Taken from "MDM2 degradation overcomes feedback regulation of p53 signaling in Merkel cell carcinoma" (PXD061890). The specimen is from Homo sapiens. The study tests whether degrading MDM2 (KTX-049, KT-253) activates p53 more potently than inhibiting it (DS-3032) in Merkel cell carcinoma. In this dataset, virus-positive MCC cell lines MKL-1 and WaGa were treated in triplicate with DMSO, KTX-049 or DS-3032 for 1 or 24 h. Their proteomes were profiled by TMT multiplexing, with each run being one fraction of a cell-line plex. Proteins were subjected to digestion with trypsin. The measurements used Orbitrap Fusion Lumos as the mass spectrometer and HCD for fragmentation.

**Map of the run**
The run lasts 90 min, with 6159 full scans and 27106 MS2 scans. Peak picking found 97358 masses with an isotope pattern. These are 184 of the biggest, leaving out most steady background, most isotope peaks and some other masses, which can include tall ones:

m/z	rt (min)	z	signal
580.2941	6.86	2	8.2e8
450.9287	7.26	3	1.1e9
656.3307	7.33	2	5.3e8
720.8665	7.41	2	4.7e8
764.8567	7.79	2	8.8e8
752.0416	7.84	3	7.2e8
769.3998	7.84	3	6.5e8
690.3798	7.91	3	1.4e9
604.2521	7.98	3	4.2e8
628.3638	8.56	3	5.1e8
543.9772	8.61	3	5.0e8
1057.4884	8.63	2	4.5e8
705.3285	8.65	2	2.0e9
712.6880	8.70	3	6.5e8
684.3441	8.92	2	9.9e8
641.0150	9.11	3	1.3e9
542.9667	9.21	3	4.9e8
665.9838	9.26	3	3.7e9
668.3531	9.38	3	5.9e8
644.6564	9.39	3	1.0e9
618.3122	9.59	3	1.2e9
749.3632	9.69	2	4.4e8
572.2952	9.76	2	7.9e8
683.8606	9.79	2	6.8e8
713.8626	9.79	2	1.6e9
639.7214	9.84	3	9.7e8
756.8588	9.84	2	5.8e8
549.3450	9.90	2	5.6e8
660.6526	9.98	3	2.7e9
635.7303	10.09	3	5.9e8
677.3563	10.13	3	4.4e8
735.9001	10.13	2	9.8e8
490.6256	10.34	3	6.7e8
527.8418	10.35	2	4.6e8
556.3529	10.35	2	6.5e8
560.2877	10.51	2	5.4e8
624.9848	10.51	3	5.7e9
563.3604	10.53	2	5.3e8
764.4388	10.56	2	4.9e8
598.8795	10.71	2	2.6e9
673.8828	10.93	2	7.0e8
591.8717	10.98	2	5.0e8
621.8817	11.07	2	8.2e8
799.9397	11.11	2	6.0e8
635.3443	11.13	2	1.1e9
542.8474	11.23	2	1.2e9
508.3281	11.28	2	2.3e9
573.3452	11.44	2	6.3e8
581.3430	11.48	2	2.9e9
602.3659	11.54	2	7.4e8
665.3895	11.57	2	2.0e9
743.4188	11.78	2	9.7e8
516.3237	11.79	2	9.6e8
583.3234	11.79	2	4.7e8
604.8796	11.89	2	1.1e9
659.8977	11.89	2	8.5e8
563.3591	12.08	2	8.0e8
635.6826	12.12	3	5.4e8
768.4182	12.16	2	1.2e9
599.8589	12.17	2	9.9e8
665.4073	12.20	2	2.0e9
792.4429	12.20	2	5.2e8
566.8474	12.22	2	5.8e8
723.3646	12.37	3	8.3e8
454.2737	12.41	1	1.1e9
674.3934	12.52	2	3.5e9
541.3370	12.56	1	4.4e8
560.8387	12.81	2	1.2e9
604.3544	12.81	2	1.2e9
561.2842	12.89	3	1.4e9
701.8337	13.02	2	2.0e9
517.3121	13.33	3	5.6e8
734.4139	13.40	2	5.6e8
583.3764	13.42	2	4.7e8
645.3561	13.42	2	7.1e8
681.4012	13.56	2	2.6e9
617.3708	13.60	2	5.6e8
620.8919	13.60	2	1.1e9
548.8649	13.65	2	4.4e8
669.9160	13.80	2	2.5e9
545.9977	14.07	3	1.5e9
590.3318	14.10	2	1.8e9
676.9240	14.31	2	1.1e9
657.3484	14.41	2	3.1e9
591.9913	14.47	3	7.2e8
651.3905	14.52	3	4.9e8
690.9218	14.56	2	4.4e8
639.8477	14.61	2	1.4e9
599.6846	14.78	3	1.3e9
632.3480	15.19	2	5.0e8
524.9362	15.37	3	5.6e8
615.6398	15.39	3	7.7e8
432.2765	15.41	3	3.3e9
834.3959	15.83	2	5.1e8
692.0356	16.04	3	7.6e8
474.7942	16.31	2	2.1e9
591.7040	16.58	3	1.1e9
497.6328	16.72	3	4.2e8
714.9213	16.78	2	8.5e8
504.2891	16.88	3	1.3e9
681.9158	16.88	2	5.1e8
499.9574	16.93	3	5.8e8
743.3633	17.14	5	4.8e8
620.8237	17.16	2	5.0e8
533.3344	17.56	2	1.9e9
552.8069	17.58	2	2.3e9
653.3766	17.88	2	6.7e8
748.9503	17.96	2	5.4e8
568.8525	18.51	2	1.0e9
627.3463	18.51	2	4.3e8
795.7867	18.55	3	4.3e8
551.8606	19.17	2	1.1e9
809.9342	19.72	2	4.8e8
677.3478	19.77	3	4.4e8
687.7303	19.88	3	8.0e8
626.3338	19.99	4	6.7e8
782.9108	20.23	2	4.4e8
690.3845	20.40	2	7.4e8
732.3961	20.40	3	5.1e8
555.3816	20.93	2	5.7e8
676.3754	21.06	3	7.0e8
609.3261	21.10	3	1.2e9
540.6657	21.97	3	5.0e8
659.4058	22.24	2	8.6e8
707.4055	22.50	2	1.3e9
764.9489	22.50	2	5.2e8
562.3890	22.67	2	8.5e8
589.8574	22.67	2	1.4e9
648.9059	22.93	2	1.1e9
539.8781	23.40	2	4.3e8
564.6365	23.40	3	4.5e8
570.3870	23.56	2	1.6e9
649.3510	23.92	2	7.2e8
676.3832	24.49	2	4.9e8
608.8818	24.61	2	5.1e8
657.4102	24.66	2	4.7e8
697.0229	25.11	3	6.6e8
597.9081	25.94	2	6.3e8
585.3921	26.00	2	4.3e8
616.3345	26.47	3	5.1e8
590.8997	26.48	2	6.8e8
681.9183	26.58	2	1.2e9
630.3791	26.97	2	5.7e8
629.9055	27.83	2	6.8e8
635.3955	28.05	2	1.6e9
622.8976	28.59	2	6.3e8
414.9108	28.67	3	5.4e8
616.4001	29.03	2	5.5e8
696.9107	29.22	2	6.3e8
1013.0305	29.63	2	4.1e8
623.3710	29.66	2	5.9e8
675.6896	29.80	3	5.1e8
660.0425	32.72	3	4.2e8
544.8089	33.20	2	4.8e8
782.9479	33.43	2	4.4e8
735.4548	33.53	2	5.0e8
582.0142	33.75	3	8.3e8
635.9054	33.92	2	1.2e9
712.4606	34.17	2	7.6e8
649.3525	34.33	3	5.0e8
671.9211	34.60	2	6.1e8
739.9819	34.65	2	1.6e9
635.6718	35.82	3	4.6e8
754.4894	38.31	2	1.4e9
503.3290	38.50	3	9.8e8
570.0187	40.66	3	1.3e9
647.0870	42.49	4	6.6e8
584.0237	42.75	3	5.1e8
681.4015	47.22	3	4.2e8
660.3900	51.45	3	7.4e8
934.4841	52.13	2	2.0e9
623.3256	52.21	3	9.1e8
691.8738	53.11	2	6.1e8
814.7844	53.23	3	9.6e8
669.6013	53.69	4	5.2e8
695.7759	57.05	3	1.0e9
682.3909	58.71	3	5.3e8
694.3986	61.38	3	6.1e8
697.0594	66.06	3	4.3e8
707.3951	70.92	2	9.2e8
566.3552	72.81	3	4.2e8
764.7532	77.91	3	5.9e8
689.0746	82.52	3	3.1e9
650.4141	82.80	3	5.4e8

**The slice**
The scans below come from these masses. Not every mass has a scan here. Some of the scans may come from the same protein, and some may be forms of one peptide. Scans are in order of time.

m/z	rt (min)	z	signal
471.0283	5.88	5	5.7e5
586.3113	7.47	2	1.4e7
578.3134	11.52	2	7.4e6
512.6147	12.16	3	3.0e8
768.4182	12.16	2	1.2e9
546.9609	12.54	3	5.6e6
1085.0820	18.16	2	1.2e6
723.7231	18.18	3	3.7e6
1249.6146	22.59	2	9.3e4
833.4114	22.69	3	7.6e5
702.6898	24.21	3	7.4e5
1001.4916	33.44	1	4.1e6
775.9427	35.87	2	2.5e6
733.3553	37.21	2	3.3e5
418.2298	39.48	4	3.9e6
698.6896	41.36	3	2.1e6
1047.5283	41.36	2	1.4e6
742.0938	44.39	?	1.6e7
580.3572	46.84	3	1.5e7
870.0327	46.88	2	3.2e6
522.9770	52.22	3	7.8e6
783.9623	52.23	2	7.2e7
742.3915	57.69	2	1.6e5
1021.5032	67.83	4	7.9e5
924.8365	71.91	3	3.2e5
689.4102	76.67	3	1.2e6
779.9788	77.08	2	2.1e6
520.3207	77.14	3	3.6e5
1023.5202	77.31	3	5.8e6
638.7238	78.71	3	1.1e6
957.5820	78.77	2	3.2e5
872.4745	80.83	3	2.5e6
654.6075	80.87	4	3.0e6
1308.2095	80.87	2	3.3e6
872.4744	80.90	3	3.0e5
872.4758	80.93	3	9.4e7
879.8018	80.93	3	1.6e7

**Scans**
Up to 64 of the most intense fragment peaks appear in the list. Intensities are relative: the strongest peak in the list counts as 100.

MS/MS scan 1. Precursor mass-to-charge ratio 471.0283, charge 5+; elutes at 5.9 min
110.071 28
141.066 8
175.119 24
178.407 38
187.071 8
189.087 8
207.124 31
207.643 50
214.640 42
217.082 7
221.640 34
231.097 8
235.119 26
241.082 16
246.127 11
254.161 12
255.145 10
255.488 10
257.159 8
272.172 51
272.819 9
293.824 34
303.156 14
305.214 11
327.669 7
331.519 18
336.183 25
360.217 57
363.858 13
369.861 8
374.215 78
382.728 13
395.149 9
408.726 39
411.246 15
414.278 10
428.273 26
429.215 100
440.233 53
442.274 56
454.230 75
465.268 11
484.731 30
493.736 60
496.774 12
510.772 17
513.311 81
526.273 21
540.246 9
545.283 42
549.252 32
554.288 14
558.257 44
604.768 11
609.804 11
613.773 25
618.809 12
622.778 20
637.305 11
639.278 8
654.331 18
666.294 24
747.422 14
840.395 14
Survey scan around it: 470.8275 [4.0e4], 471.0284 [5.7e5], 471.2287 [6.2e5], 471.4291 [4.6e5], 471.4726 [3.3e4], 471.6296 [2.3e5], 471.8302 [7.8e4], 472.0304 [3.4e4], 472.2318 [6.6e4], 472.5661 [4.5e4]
Sequence: [TMTpro]-HAPHC[Carbamidomethyl]LSEEEGEQDRPR
Probability correct: 0.99
Protein: DnaJ homolog subfamily B member 6 (DNAJB6, O75190)
Annotation:
mz,ion
175.119,y1
272.172,y2
428.273,y3
214.640,y3^2
336.183,y5^2
429.215,y7^2
493.736,y8^2
558.257,y9^2
622.778,y10^2
666.294,y11^2
442.274,b1
221.640,b1^2
513.311,b2
257.159,b2^2
747.422,b4
374.215,b4^2
454.230,b5^2
303.156,b5^3
510.772,b6^2
554.288,b7^2
369.861,b7^3
618.809,b8^2
254.161,y2-H2O
255.145,y2-NH3
411.246,y3-NH3
526.273,y4-NH3
654.331,y5-NH3
327.669,y5-NH3^2
840.395,y7-NH3
484.731,y8-H2O^2
549.252,y9-H2O^2
613.773,y10-H2O^2
545.283,b7-H2O^2
609.804,b8-H2O^2
414.278,a1
187.071,int(EG)
189.087,int(SE-CO)
207.124,int(PH-CO)
217.082,int(SE)
235.119,int(PH)
395.149,int(PHC[Carbamidomethyl])
110.071,immonium H
305.214,intact tag

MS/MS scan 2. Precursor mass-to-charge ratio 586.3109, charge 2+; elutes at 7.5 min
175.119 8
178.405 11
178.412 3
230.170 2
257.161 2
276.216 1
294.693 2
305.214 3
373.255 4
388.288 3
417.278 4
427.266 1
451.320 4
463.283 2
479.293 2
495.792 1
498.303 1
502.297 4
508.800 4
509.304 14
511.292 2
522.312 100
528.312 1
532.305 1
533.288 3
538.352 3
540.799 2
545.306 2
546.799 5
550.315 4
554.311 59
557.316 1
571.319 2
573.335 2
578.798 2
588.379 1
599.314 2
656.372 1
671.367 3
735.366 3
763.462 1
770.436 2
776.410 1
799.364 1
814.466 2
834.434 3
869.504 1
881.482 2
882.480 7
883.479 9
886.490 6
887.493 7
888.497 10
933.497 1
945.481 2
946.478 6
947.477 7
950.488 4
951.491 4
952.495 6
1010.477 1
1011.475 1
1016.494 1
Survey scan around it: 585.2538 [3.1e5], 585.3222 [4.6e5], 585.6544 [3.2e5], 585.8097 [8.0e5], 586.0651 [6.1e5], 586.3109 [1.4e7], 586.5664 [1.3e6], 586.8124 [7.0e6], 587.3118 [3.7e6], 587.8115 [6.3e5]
Sequence: [TMTpro]-M[Oxidation]M[Oxidation]AEVVR
Probability correct: 0.90
Protein: Protein O-glucosyltransferase 1 (POGLUT1, Q8NBL1)
Annotation:
mz,ion
175.119,y1
373.255,y3
502.297,y4
573.335,y5
799.364,b4
257.161,y2-NH3
656.372,y6-CH4SO
735.366,b4-CH4SO
834.434,b5-CH4SO
933.497,b6-CH4SO
554.311,parent-CH4SO^2
305.214,intact tag

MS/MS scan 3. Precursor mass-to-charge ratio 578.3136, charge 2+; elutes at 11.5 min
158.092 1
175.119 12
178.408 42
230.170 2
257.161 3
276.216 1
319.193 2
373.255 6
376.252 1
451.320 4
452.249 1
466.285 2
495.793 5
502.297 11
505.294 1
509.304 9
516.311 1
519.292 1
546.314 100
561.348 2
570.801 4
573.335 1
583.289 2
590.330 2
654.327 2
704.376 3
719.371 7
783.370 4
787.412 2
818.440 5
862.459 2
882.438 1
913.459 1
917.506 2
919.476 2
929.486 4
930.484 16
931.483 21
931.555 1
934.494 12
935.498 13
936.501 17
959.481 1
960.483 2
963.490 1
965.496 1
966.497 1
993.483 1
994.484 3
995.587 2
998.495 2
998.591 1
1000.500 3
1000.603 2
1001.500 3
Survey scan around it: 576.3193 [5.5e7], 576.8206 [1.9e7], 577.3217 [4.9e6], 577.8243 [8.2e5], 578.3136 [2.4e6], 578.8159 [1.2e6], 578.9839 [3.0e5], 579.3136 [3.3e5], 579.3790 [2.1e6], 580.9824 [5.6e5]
Against scan 2, the neutral mass is about 15.99 Da lighter. Shared peaks include scan 2's y1, y3, y4 and y5. Shifted by that mass: that scan's b4 to 783.370.
Sequence: [TMTpro]-M[Oxidation]MAEVVR
Probability correct: 0.90
Protein: Protein O-glucosyltransferase 1 (POGLUT1, Q8NBL1)
Annotation:
mz,ion
175.119,y1
373.255,y3
502.297,y4
573.335,y5
704.376,y6
452.249,b1
583.289,b2
654.327,b3
783.370,b4
882.438,b5
158.092,y1-NH3
257.161,y2-NH3
519.292,b2-CH4SO
590.330,b3-CH4SO
719.371,b4-CH4SO
818.440,b5-CH4SO
917.506,b6-CH4SO
963.490,b6-H2O
546.314,parent-CH4SO^2

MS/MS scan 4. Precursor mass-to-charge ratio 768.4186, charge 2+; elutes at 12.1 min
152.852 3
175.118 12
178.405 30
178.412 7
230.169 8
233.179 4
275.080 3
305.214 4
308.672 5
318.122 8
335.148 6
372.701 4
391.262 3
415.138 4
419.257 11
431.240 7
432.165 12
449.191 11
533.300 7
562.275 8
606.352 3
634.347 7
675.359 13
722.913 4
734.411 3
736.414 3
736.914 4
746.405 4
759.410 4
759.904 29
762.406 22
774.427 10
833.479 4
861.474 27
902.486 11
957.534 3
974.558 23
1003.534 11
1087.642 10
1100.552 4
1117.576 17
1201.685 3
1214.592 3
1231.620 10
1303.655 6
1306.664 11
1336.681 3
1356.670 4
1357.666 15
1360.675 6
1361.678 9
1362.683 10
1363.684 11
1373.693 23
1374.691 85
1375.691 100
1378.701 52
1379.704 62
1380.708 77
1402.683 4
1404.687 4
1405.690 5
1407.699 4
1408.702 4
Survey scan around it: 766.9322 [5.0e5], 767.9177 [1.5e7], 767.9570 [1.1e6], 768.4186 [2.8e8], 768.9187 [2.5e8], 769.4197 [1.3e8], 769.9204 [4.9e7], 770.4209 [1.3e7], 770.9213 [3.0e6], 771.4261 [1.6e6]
Sequence: [TMTpro]-NNTQVLINC[Carbamidomethyl]R
Probability correct: 0.99
Protein: Small nuclear ribonucleoprotein Sm D2 (SNRPD2, P62316)
Annotation:
mz,ion
175.118,y1
335.148,y2
449.191,y3
562.275,y4
675.359,y5
774.427,y6
902.486,y7
1003.534,y8
1117.576,y9
419.257,b1
533.300,b2
634.347,b3
762.406,b4
861.474,b5
974.558,b6
1087.642,b7
1201.685,b8
318.122,y2-NH3
432.165,y3-NH3
1100.552,y9-NH3
957.534,b6-NH3
391.262,a1
606.352,a3
734.411,a4
833.479,a5
759.410,parent-H2O^2
759.904,parent-NH3^2
305.214,intact tag

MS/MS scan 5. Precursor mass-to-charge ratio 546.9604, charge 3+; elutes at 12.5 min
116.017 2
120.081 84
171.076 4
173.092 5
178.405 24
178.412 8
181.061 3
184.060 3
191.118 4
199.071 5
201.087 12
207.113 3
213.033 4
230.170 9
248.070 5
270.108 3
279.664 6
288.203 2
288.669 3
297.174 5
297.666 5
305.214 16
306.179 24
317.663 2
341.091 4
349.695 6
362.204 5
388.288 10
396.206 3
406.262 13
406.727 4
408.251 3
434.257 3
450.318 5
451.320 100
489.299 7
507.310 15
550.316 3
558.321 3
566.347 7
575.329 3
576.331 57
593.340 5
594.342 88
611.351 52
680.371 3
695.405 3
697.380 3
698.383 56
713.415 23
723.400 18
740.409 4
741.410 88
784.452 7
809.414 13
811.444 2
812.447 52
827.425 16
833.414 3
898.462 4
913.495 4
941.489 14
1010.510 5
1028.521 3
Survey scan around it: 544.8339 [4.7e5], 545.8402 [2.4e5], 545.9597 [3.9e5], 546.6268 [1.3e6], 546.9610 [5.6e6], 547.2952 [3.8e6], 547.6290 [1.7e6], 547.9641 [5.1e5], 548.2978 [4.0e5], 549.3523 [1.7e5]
Sequence: [TMTpro]-TTSFAESC[Carbamidomethyl]K[TMTpro]
Probability correct: 0.99
Protein: Glycogen synthase kinase-3 beta (GSK3B, P49841)
Annotation:
mz,ion
451.320,y1
611.351,y2
306.179,y2^2
698.383,y3
349.695,y3^2
827.425,y4
898.462,y5
406.262,b1
507.310,b2
594.342,b3
741.410,b4
812.447,b5
941.489,b6
1028.521,b7
593.340,y2-H2O
297.666,y2-NH3^2
680.371,y3-H2O
809.414,y4-H2O
489.299,b2-H2O
576.331,b3-H2O
723.400,b4-H2O
1010.510,b7-H2O
566.347,a3
713.415,a4
784.452,a5
913.495,a6
173.092,int(AE-CO)
201.087,int(AE)
248.070,int(SC[Carbamidomethyl])
120.081,immonium F
305.214,intact tag

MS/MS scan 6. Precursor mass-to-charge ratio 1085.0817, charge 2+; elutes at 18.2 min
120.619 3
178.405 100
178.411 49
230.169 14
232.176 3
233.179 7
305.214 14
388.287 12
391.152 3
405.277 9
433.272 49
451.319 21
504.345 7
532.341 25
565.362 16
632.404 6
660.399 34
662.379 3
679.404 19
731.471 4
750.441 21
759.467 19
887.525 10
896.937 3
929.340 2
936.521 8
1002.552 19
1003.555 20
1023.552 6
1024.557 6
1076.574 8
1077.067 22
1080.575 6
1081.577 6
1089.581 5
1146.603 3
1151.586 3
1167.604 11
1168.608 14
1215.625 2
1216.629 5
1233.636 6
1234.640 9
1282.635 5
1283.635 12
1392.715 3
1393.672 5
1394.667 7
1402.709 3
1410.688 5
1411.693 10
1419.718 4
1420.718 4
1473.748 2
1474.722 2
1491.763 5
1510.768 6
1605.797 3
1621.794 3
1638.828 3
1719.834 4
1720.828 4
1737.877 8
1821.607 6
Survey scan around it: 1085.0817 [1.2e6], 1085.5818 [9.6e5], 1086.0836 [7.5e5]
Sequence: [TMTpro]-QVQVQDSGSWANNK[TMTpro]
Probability correct: 0.99
Protein: S phase cyclin A-associated protein in the endoplasmic reticulum (SCAPER, Q9BY12)
Annotation:
mz,ion
451.319,y1
565.362,y2
679.404,y3
750.441,y4
936.521,y5
1023.552,y6
1080.575,y7
1167.604,y8
1282.635,y9
1410.688,y10
433.272,b1
532.341,b2
660.399,b3
759.467,b4
887.525,b5
1002.552,b6
1089.581,b7
1146.603,b8
1233.636,b9
1419.718,b10
662.379,y3-NH3
1393.672,y10-NH3
1215.625,b9-H2O
405.277,a1
504.345,a2
632.404,a3
731.471,a4
1076.574,parent-NH3^2
305.214,intact tag
1003.555,b6 iso1
1024.557,y6 iso1
1081.577,y7 iso1
1168.608,y8 iso1
1394.667,y10-NH3 iso1
1420.718,b10 iso1

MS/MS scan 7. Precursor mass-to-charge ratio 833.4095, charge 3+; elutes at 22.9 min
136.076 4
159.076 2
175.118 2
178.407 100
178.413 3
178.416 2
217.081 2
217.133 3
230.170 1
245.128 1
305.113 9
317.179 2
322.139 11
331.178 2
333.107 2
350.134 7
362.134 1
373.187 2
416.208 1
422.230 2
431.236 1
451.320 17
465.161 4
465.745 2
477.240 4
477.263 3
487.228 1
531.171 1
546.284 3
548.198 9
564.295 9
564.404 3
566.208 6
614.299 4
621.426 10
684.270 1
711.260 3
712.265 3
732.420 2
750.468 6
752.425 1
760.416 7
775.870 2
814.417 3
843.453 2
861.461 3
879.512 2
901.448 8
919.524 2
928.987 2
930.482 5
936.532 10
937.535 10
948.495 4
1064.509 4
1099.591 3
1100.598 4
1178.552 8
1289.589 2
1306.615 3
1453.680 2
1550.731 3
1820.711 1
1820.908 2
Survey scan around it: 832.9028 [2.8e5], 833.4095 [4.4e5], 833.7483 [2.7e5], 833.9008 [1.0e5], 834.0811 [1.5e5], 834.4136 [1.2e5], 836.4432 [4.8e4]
Sequence: [TMTpro]-GDSPVTSPFQNYSSIHSQSR
Probability correct: 0.99
Protein: Anaphase-promoting complex subunit 1 (ANAPC1, Q9H1A4)
Annotation:
mz,ion
175.118,y1
477.240,y4
614.299,y5
814.417,y7
901.448,y8
1064.509,y9
1178.552,y10
1306.615,y11
1453.680,y12
1550.731,y13
775.870,y13^2
477.263,b2
564.295,b3
760.416,b5
861.461,b6
948.495,b7
1289.589,y11-NH3
546.284,b3-H2O
843.453,b6-H2O
930.482,b7-H2O
732.420,a5
373.187,int(PFQ)
487.228,int(PFQN)
136.076,immonium Y

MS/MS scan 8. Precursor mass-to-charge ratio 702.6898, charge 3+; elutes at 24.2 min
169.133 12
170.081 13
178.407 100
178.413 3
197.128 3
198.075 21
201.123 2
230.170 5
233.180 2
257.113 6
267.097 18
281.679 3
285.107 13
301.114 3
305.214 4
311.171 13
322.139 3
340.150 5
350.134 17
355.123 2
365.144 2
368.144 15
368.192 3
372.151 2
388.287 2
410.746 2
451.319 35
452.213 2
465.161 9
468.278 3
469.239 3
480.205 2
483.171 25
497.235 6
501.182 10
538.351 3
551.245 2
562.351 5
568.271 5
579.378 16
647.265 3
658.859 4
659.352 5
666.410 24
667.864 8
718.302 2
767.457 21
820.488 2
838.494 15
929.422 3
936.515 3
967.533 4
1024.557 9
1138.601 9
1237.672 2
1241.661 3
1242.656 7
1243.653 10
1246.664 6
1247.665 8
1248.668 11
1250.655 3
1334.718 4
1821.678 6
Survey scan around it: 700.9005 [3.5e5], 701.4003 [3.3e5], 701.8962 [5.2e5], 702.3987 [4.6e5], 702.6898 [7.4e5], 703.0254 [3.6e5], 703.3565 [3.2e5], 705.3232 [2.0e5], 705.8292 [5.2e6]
Sequence: unassigned

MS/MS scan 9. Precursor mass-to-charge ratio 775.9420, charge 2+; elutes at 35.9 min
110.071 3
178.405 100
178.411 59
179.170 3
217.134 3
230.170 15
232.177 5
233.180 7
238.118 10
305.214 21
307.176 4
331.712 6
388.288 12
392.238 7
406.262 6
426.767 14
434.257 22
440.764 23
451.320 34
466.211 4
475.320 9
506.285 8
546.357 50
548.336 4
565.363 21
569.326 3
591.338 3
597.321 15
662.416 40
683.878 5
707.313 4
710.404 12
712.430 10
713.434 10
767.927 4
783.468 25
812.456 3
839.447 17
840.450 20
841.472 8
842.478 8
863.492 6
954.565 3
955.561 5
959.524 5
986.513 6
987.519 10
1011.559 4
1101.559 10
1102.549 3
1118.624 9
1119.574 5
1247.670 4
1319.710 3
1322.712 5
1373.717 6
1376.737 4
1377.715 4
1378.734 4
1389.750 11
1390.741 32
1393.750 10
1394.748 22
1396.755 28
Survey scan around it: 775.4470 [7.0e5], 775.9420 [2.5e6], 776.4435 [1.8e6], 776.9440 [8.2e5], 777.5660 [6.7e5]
Sequence: [TMTpro]-EYLEFNK[TMTpro]
Probability correct: 0.99
Protein: Centrosomal protein 20 (CEP20, Q96NB1)
Annotation:
mz,ion
451.320,y1
565.363,y2
712.430,y3
841.472,y4
954.565,y5
434.257,b1
597.321,b2
710.404,b3
839.447,b4
986.513,b5
548.336,y2-NH3
406.262,a1
569.326,a2
305.214,intact tag
842.478,y4 iso1

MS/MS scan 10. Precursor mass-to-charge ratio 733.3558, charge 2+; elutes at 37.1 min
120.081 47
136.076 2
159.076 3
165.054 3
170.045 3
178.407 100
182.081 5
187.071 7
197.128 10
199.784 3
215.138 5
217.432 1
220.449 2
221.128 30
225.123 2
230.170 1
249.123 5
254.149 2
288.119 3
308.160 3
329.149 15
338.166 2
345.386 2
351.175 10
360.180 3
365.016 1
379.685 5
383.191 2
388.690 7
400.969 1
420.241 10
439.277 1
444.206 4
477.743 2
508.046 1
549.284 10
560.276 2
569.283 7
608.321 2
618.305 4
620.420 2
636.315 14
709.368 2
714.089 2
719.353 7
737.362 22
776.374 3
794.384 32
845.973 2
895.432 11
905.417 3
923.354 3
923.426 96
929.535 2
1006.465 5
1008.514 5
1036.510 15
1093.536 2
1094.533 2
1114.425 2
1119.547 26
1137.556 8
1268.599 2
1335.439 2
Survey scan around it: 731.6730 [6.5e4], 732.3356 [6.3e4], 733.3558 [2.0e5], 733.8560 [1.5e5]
Sequence: [TMTpro]-DESTGEITFY
Probability correct: 0.99
Protein: Probable phospholipid-transporting ATPase IIA (ATP9A, O75110)
Annotation:
mz,ion
182.081,y1
329.149,y2
420.241,b1
549.284,b2
636.315,b3
737.362,b4
794.384,b5
923.426,b6
1036.510,b7
1137.556,b8
618.305,b3-H2O
719.353,b4-H2O
776.374,b5-H2O
905.417,b6-H2O
1119.547,b8-H2O
608.321,a3
709.368,a4
895.432,a6
1008.514,a7
159.076,int(TG)
187.071,int(GE)
197.128,int(IT-H2O)
215.138,int(IT)
221.128,int(TF-CO)
249.123,int(TF)
288.119,int(TGE)
120.081,immonium F
136.076,immonium Y

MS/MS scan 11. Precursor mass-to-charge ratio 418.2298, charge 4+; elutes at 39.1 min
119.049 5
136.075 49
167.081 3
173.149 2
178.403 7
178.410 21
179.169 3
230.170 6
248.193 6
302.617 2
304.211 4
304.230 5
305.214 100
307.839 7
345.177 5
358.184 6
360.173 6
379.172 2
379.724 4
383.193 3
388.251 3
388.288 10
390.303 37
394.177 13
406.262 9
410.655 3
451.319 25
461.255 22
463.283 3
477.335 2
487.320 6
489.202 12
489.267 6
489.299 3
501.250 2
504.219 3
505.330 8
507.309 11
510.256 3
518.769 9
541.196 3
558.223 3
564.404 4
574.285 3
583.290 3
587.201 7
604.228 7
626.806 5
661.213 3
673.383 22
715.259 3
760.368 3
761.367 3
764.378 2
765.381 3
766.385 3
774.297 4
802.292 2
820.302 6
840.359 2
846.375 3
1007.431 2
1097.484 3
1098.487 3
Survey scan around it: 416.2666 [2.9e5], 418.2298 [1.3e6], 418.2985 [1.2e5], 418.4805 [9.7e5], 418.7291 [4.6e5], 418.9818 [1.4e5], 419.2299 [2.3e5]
Sequence: unidentified

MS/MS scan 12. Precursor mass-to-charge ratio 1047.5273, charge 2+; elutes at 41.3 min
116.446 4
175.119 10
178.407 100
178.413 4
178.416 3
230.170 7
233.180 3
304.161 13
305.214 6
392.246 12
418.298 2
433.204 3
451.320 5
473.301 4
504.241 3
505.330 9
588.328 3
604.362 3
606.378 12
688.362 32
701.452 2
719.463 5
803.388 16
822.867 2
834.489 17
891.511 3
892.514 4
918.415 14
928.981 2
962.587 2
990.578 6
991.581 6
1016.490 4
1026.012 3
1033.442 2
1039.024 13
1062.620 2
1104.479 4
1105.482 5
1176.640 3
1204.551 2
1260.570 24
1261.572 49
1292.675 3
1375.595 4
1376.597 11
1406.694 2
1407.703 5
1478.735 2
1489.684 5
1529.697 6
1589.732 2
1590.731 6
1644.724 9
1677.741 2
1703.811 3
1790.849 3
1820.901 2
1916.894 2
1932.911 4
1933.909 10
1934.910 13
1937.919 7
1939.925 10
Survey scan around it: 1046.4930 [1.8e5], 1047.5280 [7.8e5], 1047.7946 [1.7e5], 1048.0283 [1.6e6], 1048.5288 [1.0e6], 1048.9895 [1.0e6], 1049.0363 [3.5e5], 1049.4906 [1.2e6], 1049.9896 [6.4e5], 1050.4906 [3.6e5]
Sequence: [TMTpro]-SLTIN[Deamidated]GVADDDALAEER
Probability correct: 0.99
Protein: DnaJ homolog subfamily B member 6 (DNAJB6, O75190)
Annotation:
mz,ion
175.119,y1
304.161,y2
433.204,y3
504.241,y4
688.362,y6
803.388,y7
918.415,y8
1033.442,y9
1104.479,y10
1260.570,y12
1375.595,y13
1589.732,y15
392.246,b1
505.330,b2
606.378,b3
719.463,b4
834.489,b5
891.511,b6
990.578,b7
1176.640,b9
1406.694,b11
701.452,b4-H2O
962.587,a7
1039.024,parent-NH3^2
305.214,intact tag
892.514,b6 iso1
991.581,b7 iso1
1105.482,y10 iso1

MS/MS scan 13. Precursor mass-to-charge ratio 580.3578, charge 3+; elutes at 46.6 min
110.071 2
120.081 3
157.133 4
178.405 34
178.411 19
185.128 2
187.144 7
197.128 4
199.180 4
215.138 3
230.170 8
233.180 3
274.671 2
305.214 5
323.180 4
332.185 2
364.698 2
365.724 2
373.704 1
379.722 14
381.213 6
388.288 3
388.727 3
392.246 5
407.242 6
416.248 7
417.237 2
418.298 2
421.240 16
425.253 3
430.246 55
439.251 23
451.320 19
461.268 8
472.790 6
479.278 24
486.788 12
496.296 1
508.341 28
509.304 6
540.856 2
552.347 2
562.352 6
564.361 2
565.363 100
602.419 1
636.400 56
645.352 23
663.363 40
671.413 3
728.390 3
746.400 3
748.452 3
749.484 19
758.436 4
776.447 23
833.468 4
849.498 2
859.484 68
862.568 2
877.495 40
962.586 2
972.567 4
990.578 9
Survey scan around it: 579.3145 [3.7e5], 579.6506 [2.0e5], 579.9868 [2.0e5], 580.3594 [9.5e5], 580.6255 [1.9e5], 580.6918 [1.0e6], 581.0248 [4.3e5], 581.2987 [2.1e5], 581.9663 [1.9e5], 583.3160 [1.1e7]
Sequence: [TMTpro]-SSPSLTILAGGK[TMTpro]
Probability correct: 0.99
Protein: Delta-1-pyrroline-5-carboxylate dehydrogenase, mitochondrial (ALDH4A1, P30038)
Annotation:
mz,ion
451.320,y1
508.341,y2
565.363,y3
636.400,y4
749.484,y5
862.568,y6
392.246,b1
479.278,b2
663.363,b4
776.447,b5
877.495,b6
990.578,b7
274.671,y3-NH3^2
461.268,b2-H2O
645.352,b4-H2O
758.436,b5-H2O
859.484,b6-H2O
972.567,b7-H2O
748.452,a5
849.498,a6
962.586,a7
157.133,int(LA-CO)
185.128,int(LA)
187.144,int(LT-CO)
197.128,int(LT-H2O)
215.138,int(LT)
305.214,intact tag

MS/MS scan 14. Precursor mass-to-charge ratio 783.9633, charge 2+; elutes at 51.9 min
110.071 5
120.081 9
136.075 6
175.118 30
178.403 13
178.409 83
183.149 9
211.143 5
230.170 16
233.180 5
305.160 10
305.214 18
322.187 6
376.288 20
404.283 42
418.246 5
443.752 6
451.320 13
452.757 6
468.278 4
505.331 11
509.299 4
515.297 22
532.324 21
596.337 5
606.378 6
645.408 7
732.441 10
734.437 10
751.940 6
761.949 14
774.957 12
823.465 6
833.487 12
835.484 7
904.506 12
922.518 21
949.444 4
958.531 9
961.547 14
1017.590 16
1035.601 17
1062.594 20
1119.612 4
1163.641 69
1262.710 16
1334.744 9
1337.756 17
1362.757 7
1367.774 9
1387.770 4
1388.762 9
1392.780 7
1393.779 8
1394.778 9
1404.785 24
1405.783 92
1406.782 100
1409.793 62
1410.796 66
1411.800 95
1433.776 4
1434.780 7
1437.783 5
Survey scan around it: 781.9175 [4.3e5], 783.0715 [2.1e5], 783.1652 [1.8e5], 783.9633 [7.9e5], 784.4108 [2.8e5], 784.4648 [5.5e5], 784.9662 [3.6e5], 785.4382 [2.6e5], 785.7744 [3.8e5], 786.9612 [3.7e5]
Sequence: [TMTpro]-VTTQTSLPLFR
Probability correct: 0.99
Protein: Sorting nexin-1 (SNX1, Q13596)
Annotation:
mz,ion
175.118,y1
322.187,y2
532.324,y4
645.408,y5
732.441,y6
833.487,y7
961.547,y8
1062.594,y9
1163.641,y10
404.283,b1
505.331,b2
606.378,b3
734.437,b4
835.484,b5
922.518,b6
1035.601,b7
305.160,y2-NH3
418.246,y3-NH3
515.297,y4-NH3
904.506,b6-H2O
1017.590,b7-H2O
376.288,a1
774.957,parent-H2O^2
120.081,immonium F
305.214,intact tag

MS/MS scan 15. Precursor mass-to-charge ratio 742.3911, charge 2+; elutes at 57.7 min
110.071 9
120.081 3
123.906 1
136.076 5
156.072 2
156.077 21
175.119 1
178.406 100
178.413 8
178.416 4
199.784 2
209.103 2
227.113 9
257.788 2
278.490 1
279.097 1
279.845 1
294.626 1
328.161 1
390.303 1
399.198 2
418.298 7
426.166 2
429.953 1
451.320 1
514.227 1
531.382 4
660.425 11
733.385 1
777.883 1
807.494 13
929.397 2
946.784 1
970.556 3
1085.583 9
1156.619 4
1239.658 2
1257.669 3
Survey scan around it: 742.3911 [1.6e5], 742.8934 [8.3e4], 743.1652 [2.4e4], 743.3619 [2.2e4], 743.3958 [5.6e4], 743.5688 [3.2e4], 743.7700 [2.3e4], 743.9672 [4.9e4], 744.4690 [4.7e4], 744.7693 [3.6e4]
Sequence: [TMTpro]-LLEFYDATAH
Probability correct: 0.99
Protein: Conserved oligomeric Golgi complex subunit 7 (COG7, P83436)
Annotation:
mz,ion
156.077,y1
227.113,y2
328.161,y3
399.198,y4
514.227,y5
418.298,b1
531.382,b2
660.425,b3
807.494,b4
970.556,b5
1085.583,b6
1156.619,b7
1257.669,b8
209.103,y2-H2O
1239.658,b8-H2O
390.303,a1
733.385,parent-H2O^2
279.097,int(YD)
426.166,int(FYD)
110.071,immonium H
120.081,immonium F
136.076,immonium Y

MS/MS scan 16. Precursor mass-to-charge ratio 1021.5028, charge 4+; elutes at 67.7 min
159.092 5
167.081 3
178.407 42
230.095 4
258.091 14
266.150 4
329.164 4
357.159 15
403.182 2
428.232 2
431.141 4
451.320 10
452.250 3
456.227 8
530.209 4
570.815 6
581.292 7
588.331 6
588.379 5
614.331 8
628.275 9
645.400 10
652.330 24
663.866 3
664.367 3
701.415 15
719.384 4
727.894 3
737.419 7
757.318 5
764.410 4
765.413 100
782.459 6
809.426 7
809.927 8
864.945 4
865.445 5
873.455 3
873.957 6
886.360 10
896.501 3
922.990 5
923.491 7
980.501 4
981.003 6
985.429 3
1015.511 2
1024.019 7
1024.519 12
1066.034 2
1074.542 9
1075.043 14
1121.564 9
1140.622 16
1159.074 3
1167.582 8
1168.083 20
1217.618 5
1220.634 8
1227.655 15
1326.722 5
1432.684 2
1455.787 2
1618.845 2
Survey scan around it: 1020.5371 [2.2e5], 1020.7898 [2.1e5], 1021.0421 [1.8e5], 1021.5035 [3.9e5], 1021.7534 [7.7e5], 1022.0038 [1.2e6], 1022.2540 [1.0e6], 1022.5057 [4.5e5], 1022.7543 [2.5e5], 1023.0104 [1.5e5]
Sequence: [TMTpro]-M[Oxidation]EAIPC[Carbamidomethyl]VVGDEEVWTSDVQYQVSPFNHGHK[TMTpro]
Probability correct: 0.99
Protein: Delta-1-pyrroline-5-carboxylate dehydrogenase, mitochondrial (ALDH4A1, P30038)
Annotation:
mz,ion
451.320,y1
588.379,y2
645.400,y3
782.459,y4
896.501,y5
1140.622,y7
570.815,y7^2
1227.655,y8
614.331,y8^2
1326.722,y9
663.866,y9^2
727.894,y10^2
809.426,y11^2
873.455,y12^2
922.990,y13^2
980.501,y14^2
1024.019,y15^2
1074.542,y16^2
1167.582,y17^2
452.250,b1
581.292,b2
652.330,b3
765.413,b4
1121.564,b7
1220.634,b8
719.384,y10-NH3^2
864.945,y12-NH3^2
1015.511,y15-NH3^2
1066.034,y16-NH3^2
1159.074,y17-NH3^2
588.331,b3-CH4SO
701.415,b4-CH4SO
737.419,a4
230.095,int(PC[Carbamidomethyl]-CO)
258.091,int(PC[Carbamidomethyl])
357.159,int(PC[Carbamidomethyl]V)
403.182,int(TSDV)
431.141,int(GDEE)
456.227,int(PC[Carbamidomethyl]VV)
628.275,int(PC[Carbamidomethyl]VVGD)
159.092,immonium W
664.367,y9^2 iso1
809.927,y11^2 iso1
865.445,y12-NH3^2 iso1
873.957,y12^2 iso1
923.491,y13^2 iso1
981.003,y14^2 iso1
1024.519,y15^2 iso1
1075.043,y16^2 iso1
1168.083,y17^2 iso1

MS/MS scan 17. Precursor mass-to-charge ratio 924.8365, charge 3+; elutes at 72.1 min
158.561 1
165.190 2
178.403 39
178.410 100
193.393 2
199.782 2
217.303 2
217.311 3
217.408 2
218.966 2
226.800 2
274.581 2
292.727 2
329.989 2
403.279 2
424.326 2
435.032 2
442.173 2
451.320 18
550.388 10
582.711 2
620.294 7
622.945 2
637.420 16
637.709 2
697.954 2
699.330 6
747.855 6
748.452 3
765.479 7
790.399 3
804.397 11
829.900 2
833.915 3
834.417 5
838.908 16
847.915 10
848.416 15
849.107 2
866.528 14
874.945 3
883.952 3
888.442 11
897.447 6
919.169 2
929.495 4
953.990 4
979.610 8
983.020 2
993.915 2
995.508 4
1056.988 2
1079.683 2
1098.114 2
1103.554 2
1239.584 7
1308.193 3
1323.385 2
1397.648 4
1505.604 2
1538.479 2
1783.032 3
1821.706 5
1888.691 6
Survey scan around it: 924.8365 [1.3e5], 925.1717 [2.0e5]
Sequence: [TMTpro]-REEEEFN[Deamidated]TGPLSVLTQSVK[TMTpro]
Probability correct: 0.95
Protein: Small nuclear ribonucleoprotein Sm D2 (SNRPD2, P62316)
Annotation:
mz,ion
451.320,y1
550.388,y2
637.420,y3
765.479,y4
866.528,y5
979.610,y6
1239.584,b7
620.294,b7^2
1397.648,b9
699.330,b9^2
747.855,b10^2
804.397,b11^2
847.915,b12^2
897.447,b13^2
953.990,b14^2
748.452,y4-NH3
838.908,b12-H2O^2
888.442,b13-H2O^2
995.508,b15-H2O^2
1103.554,b17-NH3^2
848.416,b12^2 iso1

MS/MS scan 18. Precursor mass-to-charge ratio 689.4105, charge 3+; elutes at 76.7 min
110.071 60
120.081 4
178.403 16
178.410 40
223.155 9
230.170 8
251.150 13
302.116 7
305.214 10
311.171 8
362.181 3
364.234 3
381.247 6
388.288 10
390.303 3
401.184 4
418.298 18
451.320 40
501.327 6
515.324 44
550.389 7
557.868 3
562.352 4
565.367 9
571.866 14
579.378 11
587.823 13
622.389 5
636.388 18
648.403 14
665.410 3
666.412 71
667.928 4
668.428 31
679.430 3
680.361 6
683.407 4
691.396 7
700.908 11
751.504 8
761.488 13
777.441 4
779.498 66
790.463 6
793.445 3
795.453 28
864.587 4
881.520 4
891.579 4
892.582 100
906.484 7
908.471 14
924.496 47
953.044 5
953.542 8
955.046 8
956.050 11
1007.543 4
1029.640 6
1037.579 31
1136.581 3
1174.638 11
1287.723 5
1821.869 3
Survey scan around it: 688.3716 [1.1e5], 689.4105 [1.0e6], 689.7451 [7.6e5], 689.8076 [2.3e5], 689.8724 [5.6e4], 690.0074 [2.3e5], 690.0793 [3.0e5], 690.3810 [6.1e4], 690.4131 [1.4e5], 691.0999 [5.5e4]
Sequence: [TMTpro]-LFTILHLEESQK[TMTpro]
Probability correct: 0.99
Protein: Calcium uniporter regulatory subunit MCUb, mitochondrial (MCUB, Q9NWR8)
Annotation:
mz,ion
451.320,y1
579.378,y2
795.453,y4
924.496,y5
1037.579,y6
1174.638,y7
587.823,y7^2
1287.723,y8
418.298,b1
565.367,b2
666.412,b3
779.498,b4
892.582,b5
1029.640,b6
515.324,b6^2
571.866,b7^2
636.388,b8^2
700.908,b9^2
562.352,y2-NH3
777.441,y4-H2O
906.484,y5-H2O
648.403,b3-H2O
761.488,b4-H2O
390.303,a1
751.504,a4
864.587,a5
683.407,parent-H2O^3
223.155,int(LH-CO)
251.150,int(LH)
364.234,int(ILH)
110.071,immonium H
120.081,immonium F
305.214,intact tag
Likely interfering peptide: [TMTpro]-VETGVLK[TMTpro]PGM[Oxidation]VVTFAPVNVTTEVK[TMTpro] (5+, m/z 689.61): y2 550.389, y3 679.430, b4 691.396, b5 790.463, y5 881.520

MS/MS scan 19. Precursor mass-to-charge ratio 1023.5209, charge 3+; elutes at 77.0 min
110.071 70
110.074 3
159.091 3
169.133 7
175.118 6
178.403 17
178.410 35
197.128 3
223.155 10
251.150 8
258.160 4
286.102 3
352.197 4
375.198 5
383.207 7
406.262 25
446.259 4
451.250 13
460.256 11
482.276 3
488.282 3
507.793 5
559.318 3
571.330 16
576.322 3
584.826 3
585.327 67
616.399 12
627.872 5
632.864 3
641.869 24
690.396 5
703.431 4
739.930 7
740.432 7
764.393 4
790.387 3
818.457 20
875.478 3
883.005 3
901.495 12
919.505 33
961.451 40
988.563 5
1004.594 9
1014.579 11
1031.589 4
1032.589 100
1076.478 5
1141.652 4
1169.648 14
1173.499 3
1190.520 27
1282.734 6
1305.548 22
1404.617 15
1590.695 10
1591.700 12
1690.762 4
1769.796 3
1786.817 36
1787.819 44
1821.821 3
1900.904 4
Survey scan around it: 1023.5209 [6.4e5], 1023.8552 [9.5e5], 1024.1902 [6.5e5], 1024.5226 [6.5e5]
Sequence: [TMTpro]-TPLSDTLHLPVWVDNDGNC[Carbamidomethyl]AALAER
Probability correct: 0.99
Protein: Bifunctional UDP-N-acetylglucosamine 2-epimerase/N-acetylmannosamine kinase (GNE, Q9Y223)
Annotation:
mz,ion
175.118,y1
375.198,y3
488.282,y4
559.318,y5
790.387,y7
961.451,y9
1076.478,y10
1190.520,y11
1305.548,y12
1404.617,y13
1590.695,y14
1786.817,y16
406.262,b1
616.399,b3
703.431,b4
818.457,b5
919.505,b6
1032.589,b7
1169.648,b8
585.327,b8^2
1282.734,b9
641.869,b9^2
690.396,b10^2
739.930,b11^2
1173.499,y11-NH3
1769.796,y16-NH3
901.495,b6-H2O
1014.579,b7-H2O
576.322,b8-H2O^2
632.864,b9-H2O^2
1004.594,a7
1141.652,a8
169.133,int(PV-CO)
197.128,int(PV)
223.155,int(LH-CO)
251.150,int(LH)
352.197,int(TLH)
383.207,int(PVW)
482.276,int(PVWV)
110.071,immonium H
159.091,immonium W
740.432,b11^2 iso1
1591.700,y14 iso1
1787.819,y16 iso1

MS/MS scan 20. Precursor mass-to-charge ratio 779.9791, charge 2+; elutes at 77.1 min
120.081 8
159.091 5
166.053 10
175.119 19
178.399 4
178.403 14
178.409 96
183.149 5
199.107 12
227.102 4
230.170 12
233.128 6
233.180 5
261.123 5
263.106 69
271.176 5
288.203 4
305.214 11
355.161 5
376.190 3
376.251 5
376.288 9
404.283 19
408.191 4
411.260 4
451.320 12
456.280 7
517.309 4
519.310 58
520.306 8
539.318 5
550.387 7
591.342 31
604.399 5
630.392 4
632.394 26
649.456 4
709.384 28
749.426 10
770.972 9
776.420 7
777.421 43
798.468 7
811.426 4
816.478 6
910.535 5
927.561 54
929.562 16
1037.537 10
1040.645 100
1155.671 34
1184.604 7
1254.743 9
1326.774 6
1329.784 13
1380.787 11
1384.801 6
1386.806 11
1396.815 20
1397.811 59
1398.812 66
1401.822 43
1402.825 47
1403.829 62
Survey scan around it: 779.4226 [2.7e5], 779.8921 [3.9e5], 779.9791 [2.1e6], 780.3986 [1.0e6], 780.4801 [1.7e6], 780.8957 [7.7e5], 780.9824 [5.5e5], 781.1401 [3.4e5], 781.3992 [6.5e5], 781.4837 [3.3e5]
Sequence: [TMTpro]-VDIPSLIQTIR
Probability correct: 0.99
Protein: Protein O-linked-mannose beta-1,4-N-acetylglucosaminyltransferase 2 (POMGNT2, Q8NAT1)
Annotation:
mz,ion
175.119,y1
288.203,y2
517.309,y4
630.392,y5
927.561,y8
1040.645,y9
1155.671,y10
404.283,b1
519.310,b2
632.394,b3
816.478,b5
929.562,b6
271.176,y2-NH3
910.535,y8-NH3
798.468,b5-H2O
376.288,a1
604.399,a3
770.972,parent-H2O^2
411.260,int(IPSL)
456.280,int(LIQT)
539.318,int(PSLIQ)
305.214,intact tag

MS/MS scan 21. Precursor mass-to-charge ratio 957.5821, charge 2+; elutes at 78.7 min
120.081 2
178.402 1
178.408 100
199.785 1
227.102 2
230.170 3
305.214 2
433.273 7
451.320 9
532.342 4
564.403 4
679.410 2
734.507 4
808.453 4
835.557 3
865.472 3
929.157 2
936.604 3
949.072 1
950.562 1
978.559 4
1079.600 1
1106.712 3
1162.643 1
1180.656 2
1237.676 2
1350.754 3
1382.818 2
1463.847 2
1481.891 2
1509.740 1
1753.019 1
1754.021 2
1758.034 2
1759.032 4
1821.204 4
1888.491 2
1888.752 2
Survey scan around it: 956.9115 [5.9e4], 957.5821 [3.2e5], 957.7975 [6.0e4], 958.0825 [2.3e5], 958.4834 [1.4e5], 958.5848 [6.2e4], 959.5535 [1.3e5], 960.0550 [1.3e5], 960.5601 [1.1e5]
Sequence: [TMTpro]-QVFEGLTTGLLK[TMTpro]
Probability correct: 0.99
Protein: S phase cyclin A-associated protein in the endoplasmic reticulum (SCAPER, Q9BY12)
Annotation:
mz,ion
451.320,y1
564.403,y2
734.507,y4
835.557,y5
936.604,y6
1106.712,y8
1382.818,y10
1481.891,y11
433.273,b1
532.342,b2
679.410,b3
808.453,b4
865.472,b5
978.559,b6
1079.600,b7
1180.656,b8
1237.676,b9
1350.754,b10
1463.847,b11
1162.643,b8-H2O
950.562,a6
949.072,parent-NH3^2
120.081,immonium F
305.214,intact tag

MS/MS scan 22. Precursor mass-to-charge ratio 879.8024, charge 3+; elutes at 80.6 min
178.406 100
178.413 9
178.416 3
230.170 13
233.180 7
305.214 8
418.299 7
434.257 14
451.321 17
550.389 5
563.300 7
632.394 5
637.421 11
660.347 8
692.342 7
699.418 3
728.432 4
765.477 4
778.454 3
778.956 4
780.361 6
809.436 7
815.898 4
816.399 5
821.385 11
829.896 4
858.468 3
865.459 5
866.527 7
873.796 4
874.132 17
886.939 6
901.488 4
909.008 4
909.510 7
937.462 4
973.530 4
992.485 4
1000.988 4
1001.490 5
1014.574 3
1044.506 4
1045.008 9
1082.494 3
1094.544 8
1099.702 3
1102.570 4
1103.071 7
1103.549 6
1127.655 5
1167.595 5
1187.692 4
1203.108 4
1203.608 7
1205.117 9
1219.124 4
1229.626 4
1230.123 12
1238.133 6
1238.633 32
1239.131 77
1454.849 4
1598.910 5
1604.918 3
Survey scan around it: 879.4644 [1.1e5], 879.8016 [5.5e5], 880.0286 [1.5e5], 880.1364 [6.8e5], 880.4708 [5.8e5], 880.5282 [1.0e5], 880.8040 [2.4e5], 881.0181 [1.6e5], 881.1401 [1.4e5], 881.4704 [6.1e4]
Sequence: no confident match

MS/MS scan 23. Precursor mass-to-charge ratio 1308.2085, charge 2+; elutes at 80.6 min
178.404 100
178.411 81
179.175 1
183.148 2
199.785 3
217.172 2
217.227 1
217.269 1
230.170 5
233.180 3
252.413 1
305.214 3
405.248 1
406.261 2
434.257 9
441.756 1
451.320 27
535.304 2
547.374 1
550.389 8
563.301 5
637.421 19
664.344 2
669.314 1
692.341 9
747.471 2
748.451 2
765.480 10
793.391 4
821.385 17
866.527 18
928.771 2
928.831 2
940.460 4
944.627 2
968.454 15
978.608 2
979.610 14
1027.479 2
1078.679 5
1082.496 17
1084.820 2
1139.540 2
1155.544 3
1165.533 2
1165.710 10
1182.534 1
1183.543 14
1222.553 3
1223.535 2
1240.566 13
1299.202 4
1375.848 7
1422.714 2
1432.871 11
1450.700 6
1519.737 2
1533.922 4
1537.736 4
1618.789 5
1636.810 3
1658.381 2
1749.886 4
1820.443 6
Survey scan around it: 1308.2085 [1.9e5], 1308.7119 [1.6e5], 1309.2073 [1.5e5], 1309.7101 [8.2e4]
Relative to scan 17, the neutral mass is about 157.09 Da lighter. Recurring here: that scan's y1, y2, y3, y4, y5 and y6. Shifted by that mass: scan 17's b7 to 1082.496 (b6 here), b9 to 1240.566 (b8 here).
Sequence: [TMTpro]-EEEEFNTGPLSVLTQSVK[TMTpro]
Probability correct: 0.99
Protein: Small nuclear ribonucleoprotein Sm D2 (SNRPD2, P62316)
Annotation:
mz,ion
451.320,y1
550.389,y2
637.421,y3
765.480,y4
866.527,y5
979.610,y6
1078.679,y7
1165.710,y8
1375.848,y10
1432.871,y11
1533.922,y12
434.257,b1
563.301,b2
692.341,b3
821.385,b4
968.454,b5
1082.496,b6
1183.543,b7
1240.566,b8
1450.700,b10
1537.736,b11
1636.810,b12
1749.886,b13
747.471,y4-H2O
748.451,y4-NH3
1165.533,b7-H2O
1222.553,b8-H2O
1223.535,b8-NH3
1519.737,b11-H2O
1618.789,b12-H2O
406.261,a1
535.304,a2
664.344,a3
793.391,a4
940.460,a5
1155.544,a7
1422.714,a10
1299.202,parent-H2O^2
305.214,intact tag

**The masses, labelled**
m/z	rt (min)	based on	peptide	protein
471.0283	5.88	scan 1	[TMTpro]-HAPHC[Carbamidomethyl]LSEEEGEQDRPR	DNAJB6
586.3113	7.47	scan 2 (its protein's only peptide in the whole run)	[TMTpro]-M[Oxidation]M[Oxidation]AEVVR	POGLUT1 (rests on one peptide)
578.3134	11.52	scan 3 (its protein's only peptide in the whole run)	[TMTpro]-M[Oxidation]MAEVVR	POGLUT1 (rests on one peptide)
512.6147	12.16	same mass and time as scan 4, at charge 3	[TMTpro]-NNTQVLINC[Carbamidomethyl]R	SNRPD2
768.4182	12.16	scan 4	[TMTpro]-NNTQVLINC[Carbamidomethyl]R	SNRPD2
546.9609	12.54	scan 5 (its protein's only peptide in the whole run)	[TMTpro]-TTSFAESC[Carbamidomethyl]K[TMTpro]	GSK3B (rests on one peptide)
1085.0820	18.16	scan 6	[TMTpro]-QVQVQDSGSWANNK[TMTpro]	SCAPER
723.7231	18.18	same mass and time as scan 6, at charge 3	[TMTpro]-QVQVQDSGSWANNK[TMTpro]	SCAPER
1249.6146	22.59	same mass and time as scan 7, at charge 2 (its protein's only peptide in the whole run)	[TMTpro]-GDSPVTSPFQNYSSIHSQSR	ANAPC1 (rests on one peptide)
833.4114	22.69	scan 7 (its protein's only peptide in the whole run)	[TMTpro]-GDSPVTSPFQNYSSIHSQSR	ANAPC1 (rests on one peptide)
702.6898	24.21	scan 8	no label	-
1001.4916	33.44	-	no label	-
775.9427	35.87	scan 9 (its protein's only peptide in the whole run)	[TMTpro]-EYLEFNK[TMTpro]	CEP20 (rests on one peptide)
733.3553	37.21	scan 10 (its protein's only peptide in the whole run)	[TMTpro]-DESTGEITFY	ATP9A (rests on one peptide)
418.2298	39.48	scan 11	no label	-
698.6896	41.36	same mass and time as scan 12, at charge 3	[TMTpro]-SLTIN[Deamidated]GVADDDALAEER	DNAJB6
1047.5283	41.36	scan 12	[TMTpro]-SLTIN[Deamidated]GVADDDALAEER	DNAJB6
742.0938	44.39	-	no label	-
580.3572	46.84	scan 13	[TMTpro]-SSPSLTILAGGK[TMTpro]	ALDH4A1
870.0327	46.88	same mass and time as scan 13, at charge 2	[TMTpro]-SSPSLTILAGGK[TMTpro]	ALDH4A1
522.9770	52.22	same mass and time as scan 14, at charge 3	[TMTpro]-VTTQTSLPLFR	SNX1
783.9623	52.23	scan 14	[TMTpro]-VTTQTSLPLFR	SNX1
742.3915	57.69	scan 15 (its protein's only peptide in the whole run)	[TMTpro]-LLEFYDATAH	COG7 (rests on one peptide)
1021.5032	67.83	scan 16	[TMTpro]-M[Oxidation]EAIPC[Carbamidomethyl]VVGDEEVWTSDVQYQVSPFNHGHK[TMTpro]	ALDH4A1
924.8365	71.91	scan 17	[TMTpro]-REEEEFN[Deamidated]TGPLSVLTQSVK[TMTpro]	SNRPD2
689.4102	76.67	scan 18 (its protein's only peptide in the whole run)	[TMTpro]-LFTILHLEESQK[TMTpro]	MCUB (rests on one peptide)
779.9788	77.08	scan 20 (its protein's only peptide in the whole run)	[TMTpro]-VDIPSLIQTIR	POMGNT2 (rests on one peptide)
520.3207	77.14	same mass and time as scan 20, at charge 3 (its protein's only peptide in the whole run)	[TMTpro]-VDIPSLIQTIR	POMGNT2 (rests on one peptide)
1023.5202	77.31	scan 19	[TMTpro]-TPLSDTLHLPVWVDNDGNC[Carbamidomethyl]AALAER	GNE
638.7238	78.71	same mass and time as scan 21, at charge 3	[TMTpro]-QVFEGLTTGLLK[TMTpro]	SCAPER
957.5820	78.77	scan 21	[TMTpro]-QVFEGLTTGLLK[TMTpro]	SCAPER
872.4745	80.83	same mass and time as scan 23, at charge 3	[TMTpro]-EEEEFNTGPLSVLTQSVK[TMTpro]	SNRPD2
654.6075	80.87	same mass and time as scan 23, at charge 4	[TMTpro]-EEEEFNTGPLSVLTQSVK[TMTpro]	SNRPD2
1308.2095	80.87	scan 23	[TMTpro]-EEEEFNTGPLSVLTQSVK[TMTpro]	SNRPD2
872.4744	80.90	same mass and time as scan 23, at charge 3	[TMTpro]-EEEEFNTGPLSVLTQSVK[TMTpro]	SNRPD2
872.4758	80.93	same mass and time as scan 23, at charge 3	[TMTpro]-EEEEFNTGPLSVLTQSVK[TMTpro]	SNRPD2
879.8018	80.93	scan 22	no label	-

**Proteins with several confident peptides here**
- Scans 1 and 12: 2 peptides of DnaJ homolog subfamily B member 6 (DNAJB6, O75190). These scans cover residues 226-242 and 271-287 of its 326 residues.
- Scans 4, 17 and 23: 3 peptides of Small nuclear ribonucleoprotein Sm D2 (SNRPD2, P62316). These scans cover residues 19-47 of its 118 residues.
- Scans 6 and 21: 2 peptides of S phase cyclin A-associated protein in the endoplasmic reticulum (SCAPER, Q9BY12). These scans cover residues 915-928 and 1044-1055 of its 1400 residues.
- Scans 13 and 16: 2 peptides of Delta-1-pyrroline-5-carboxylate dehydrogenase, mitochondrial (ALDH4A1, P30038). These scans cover residues 61-90 and 409-420 of its 563 residues.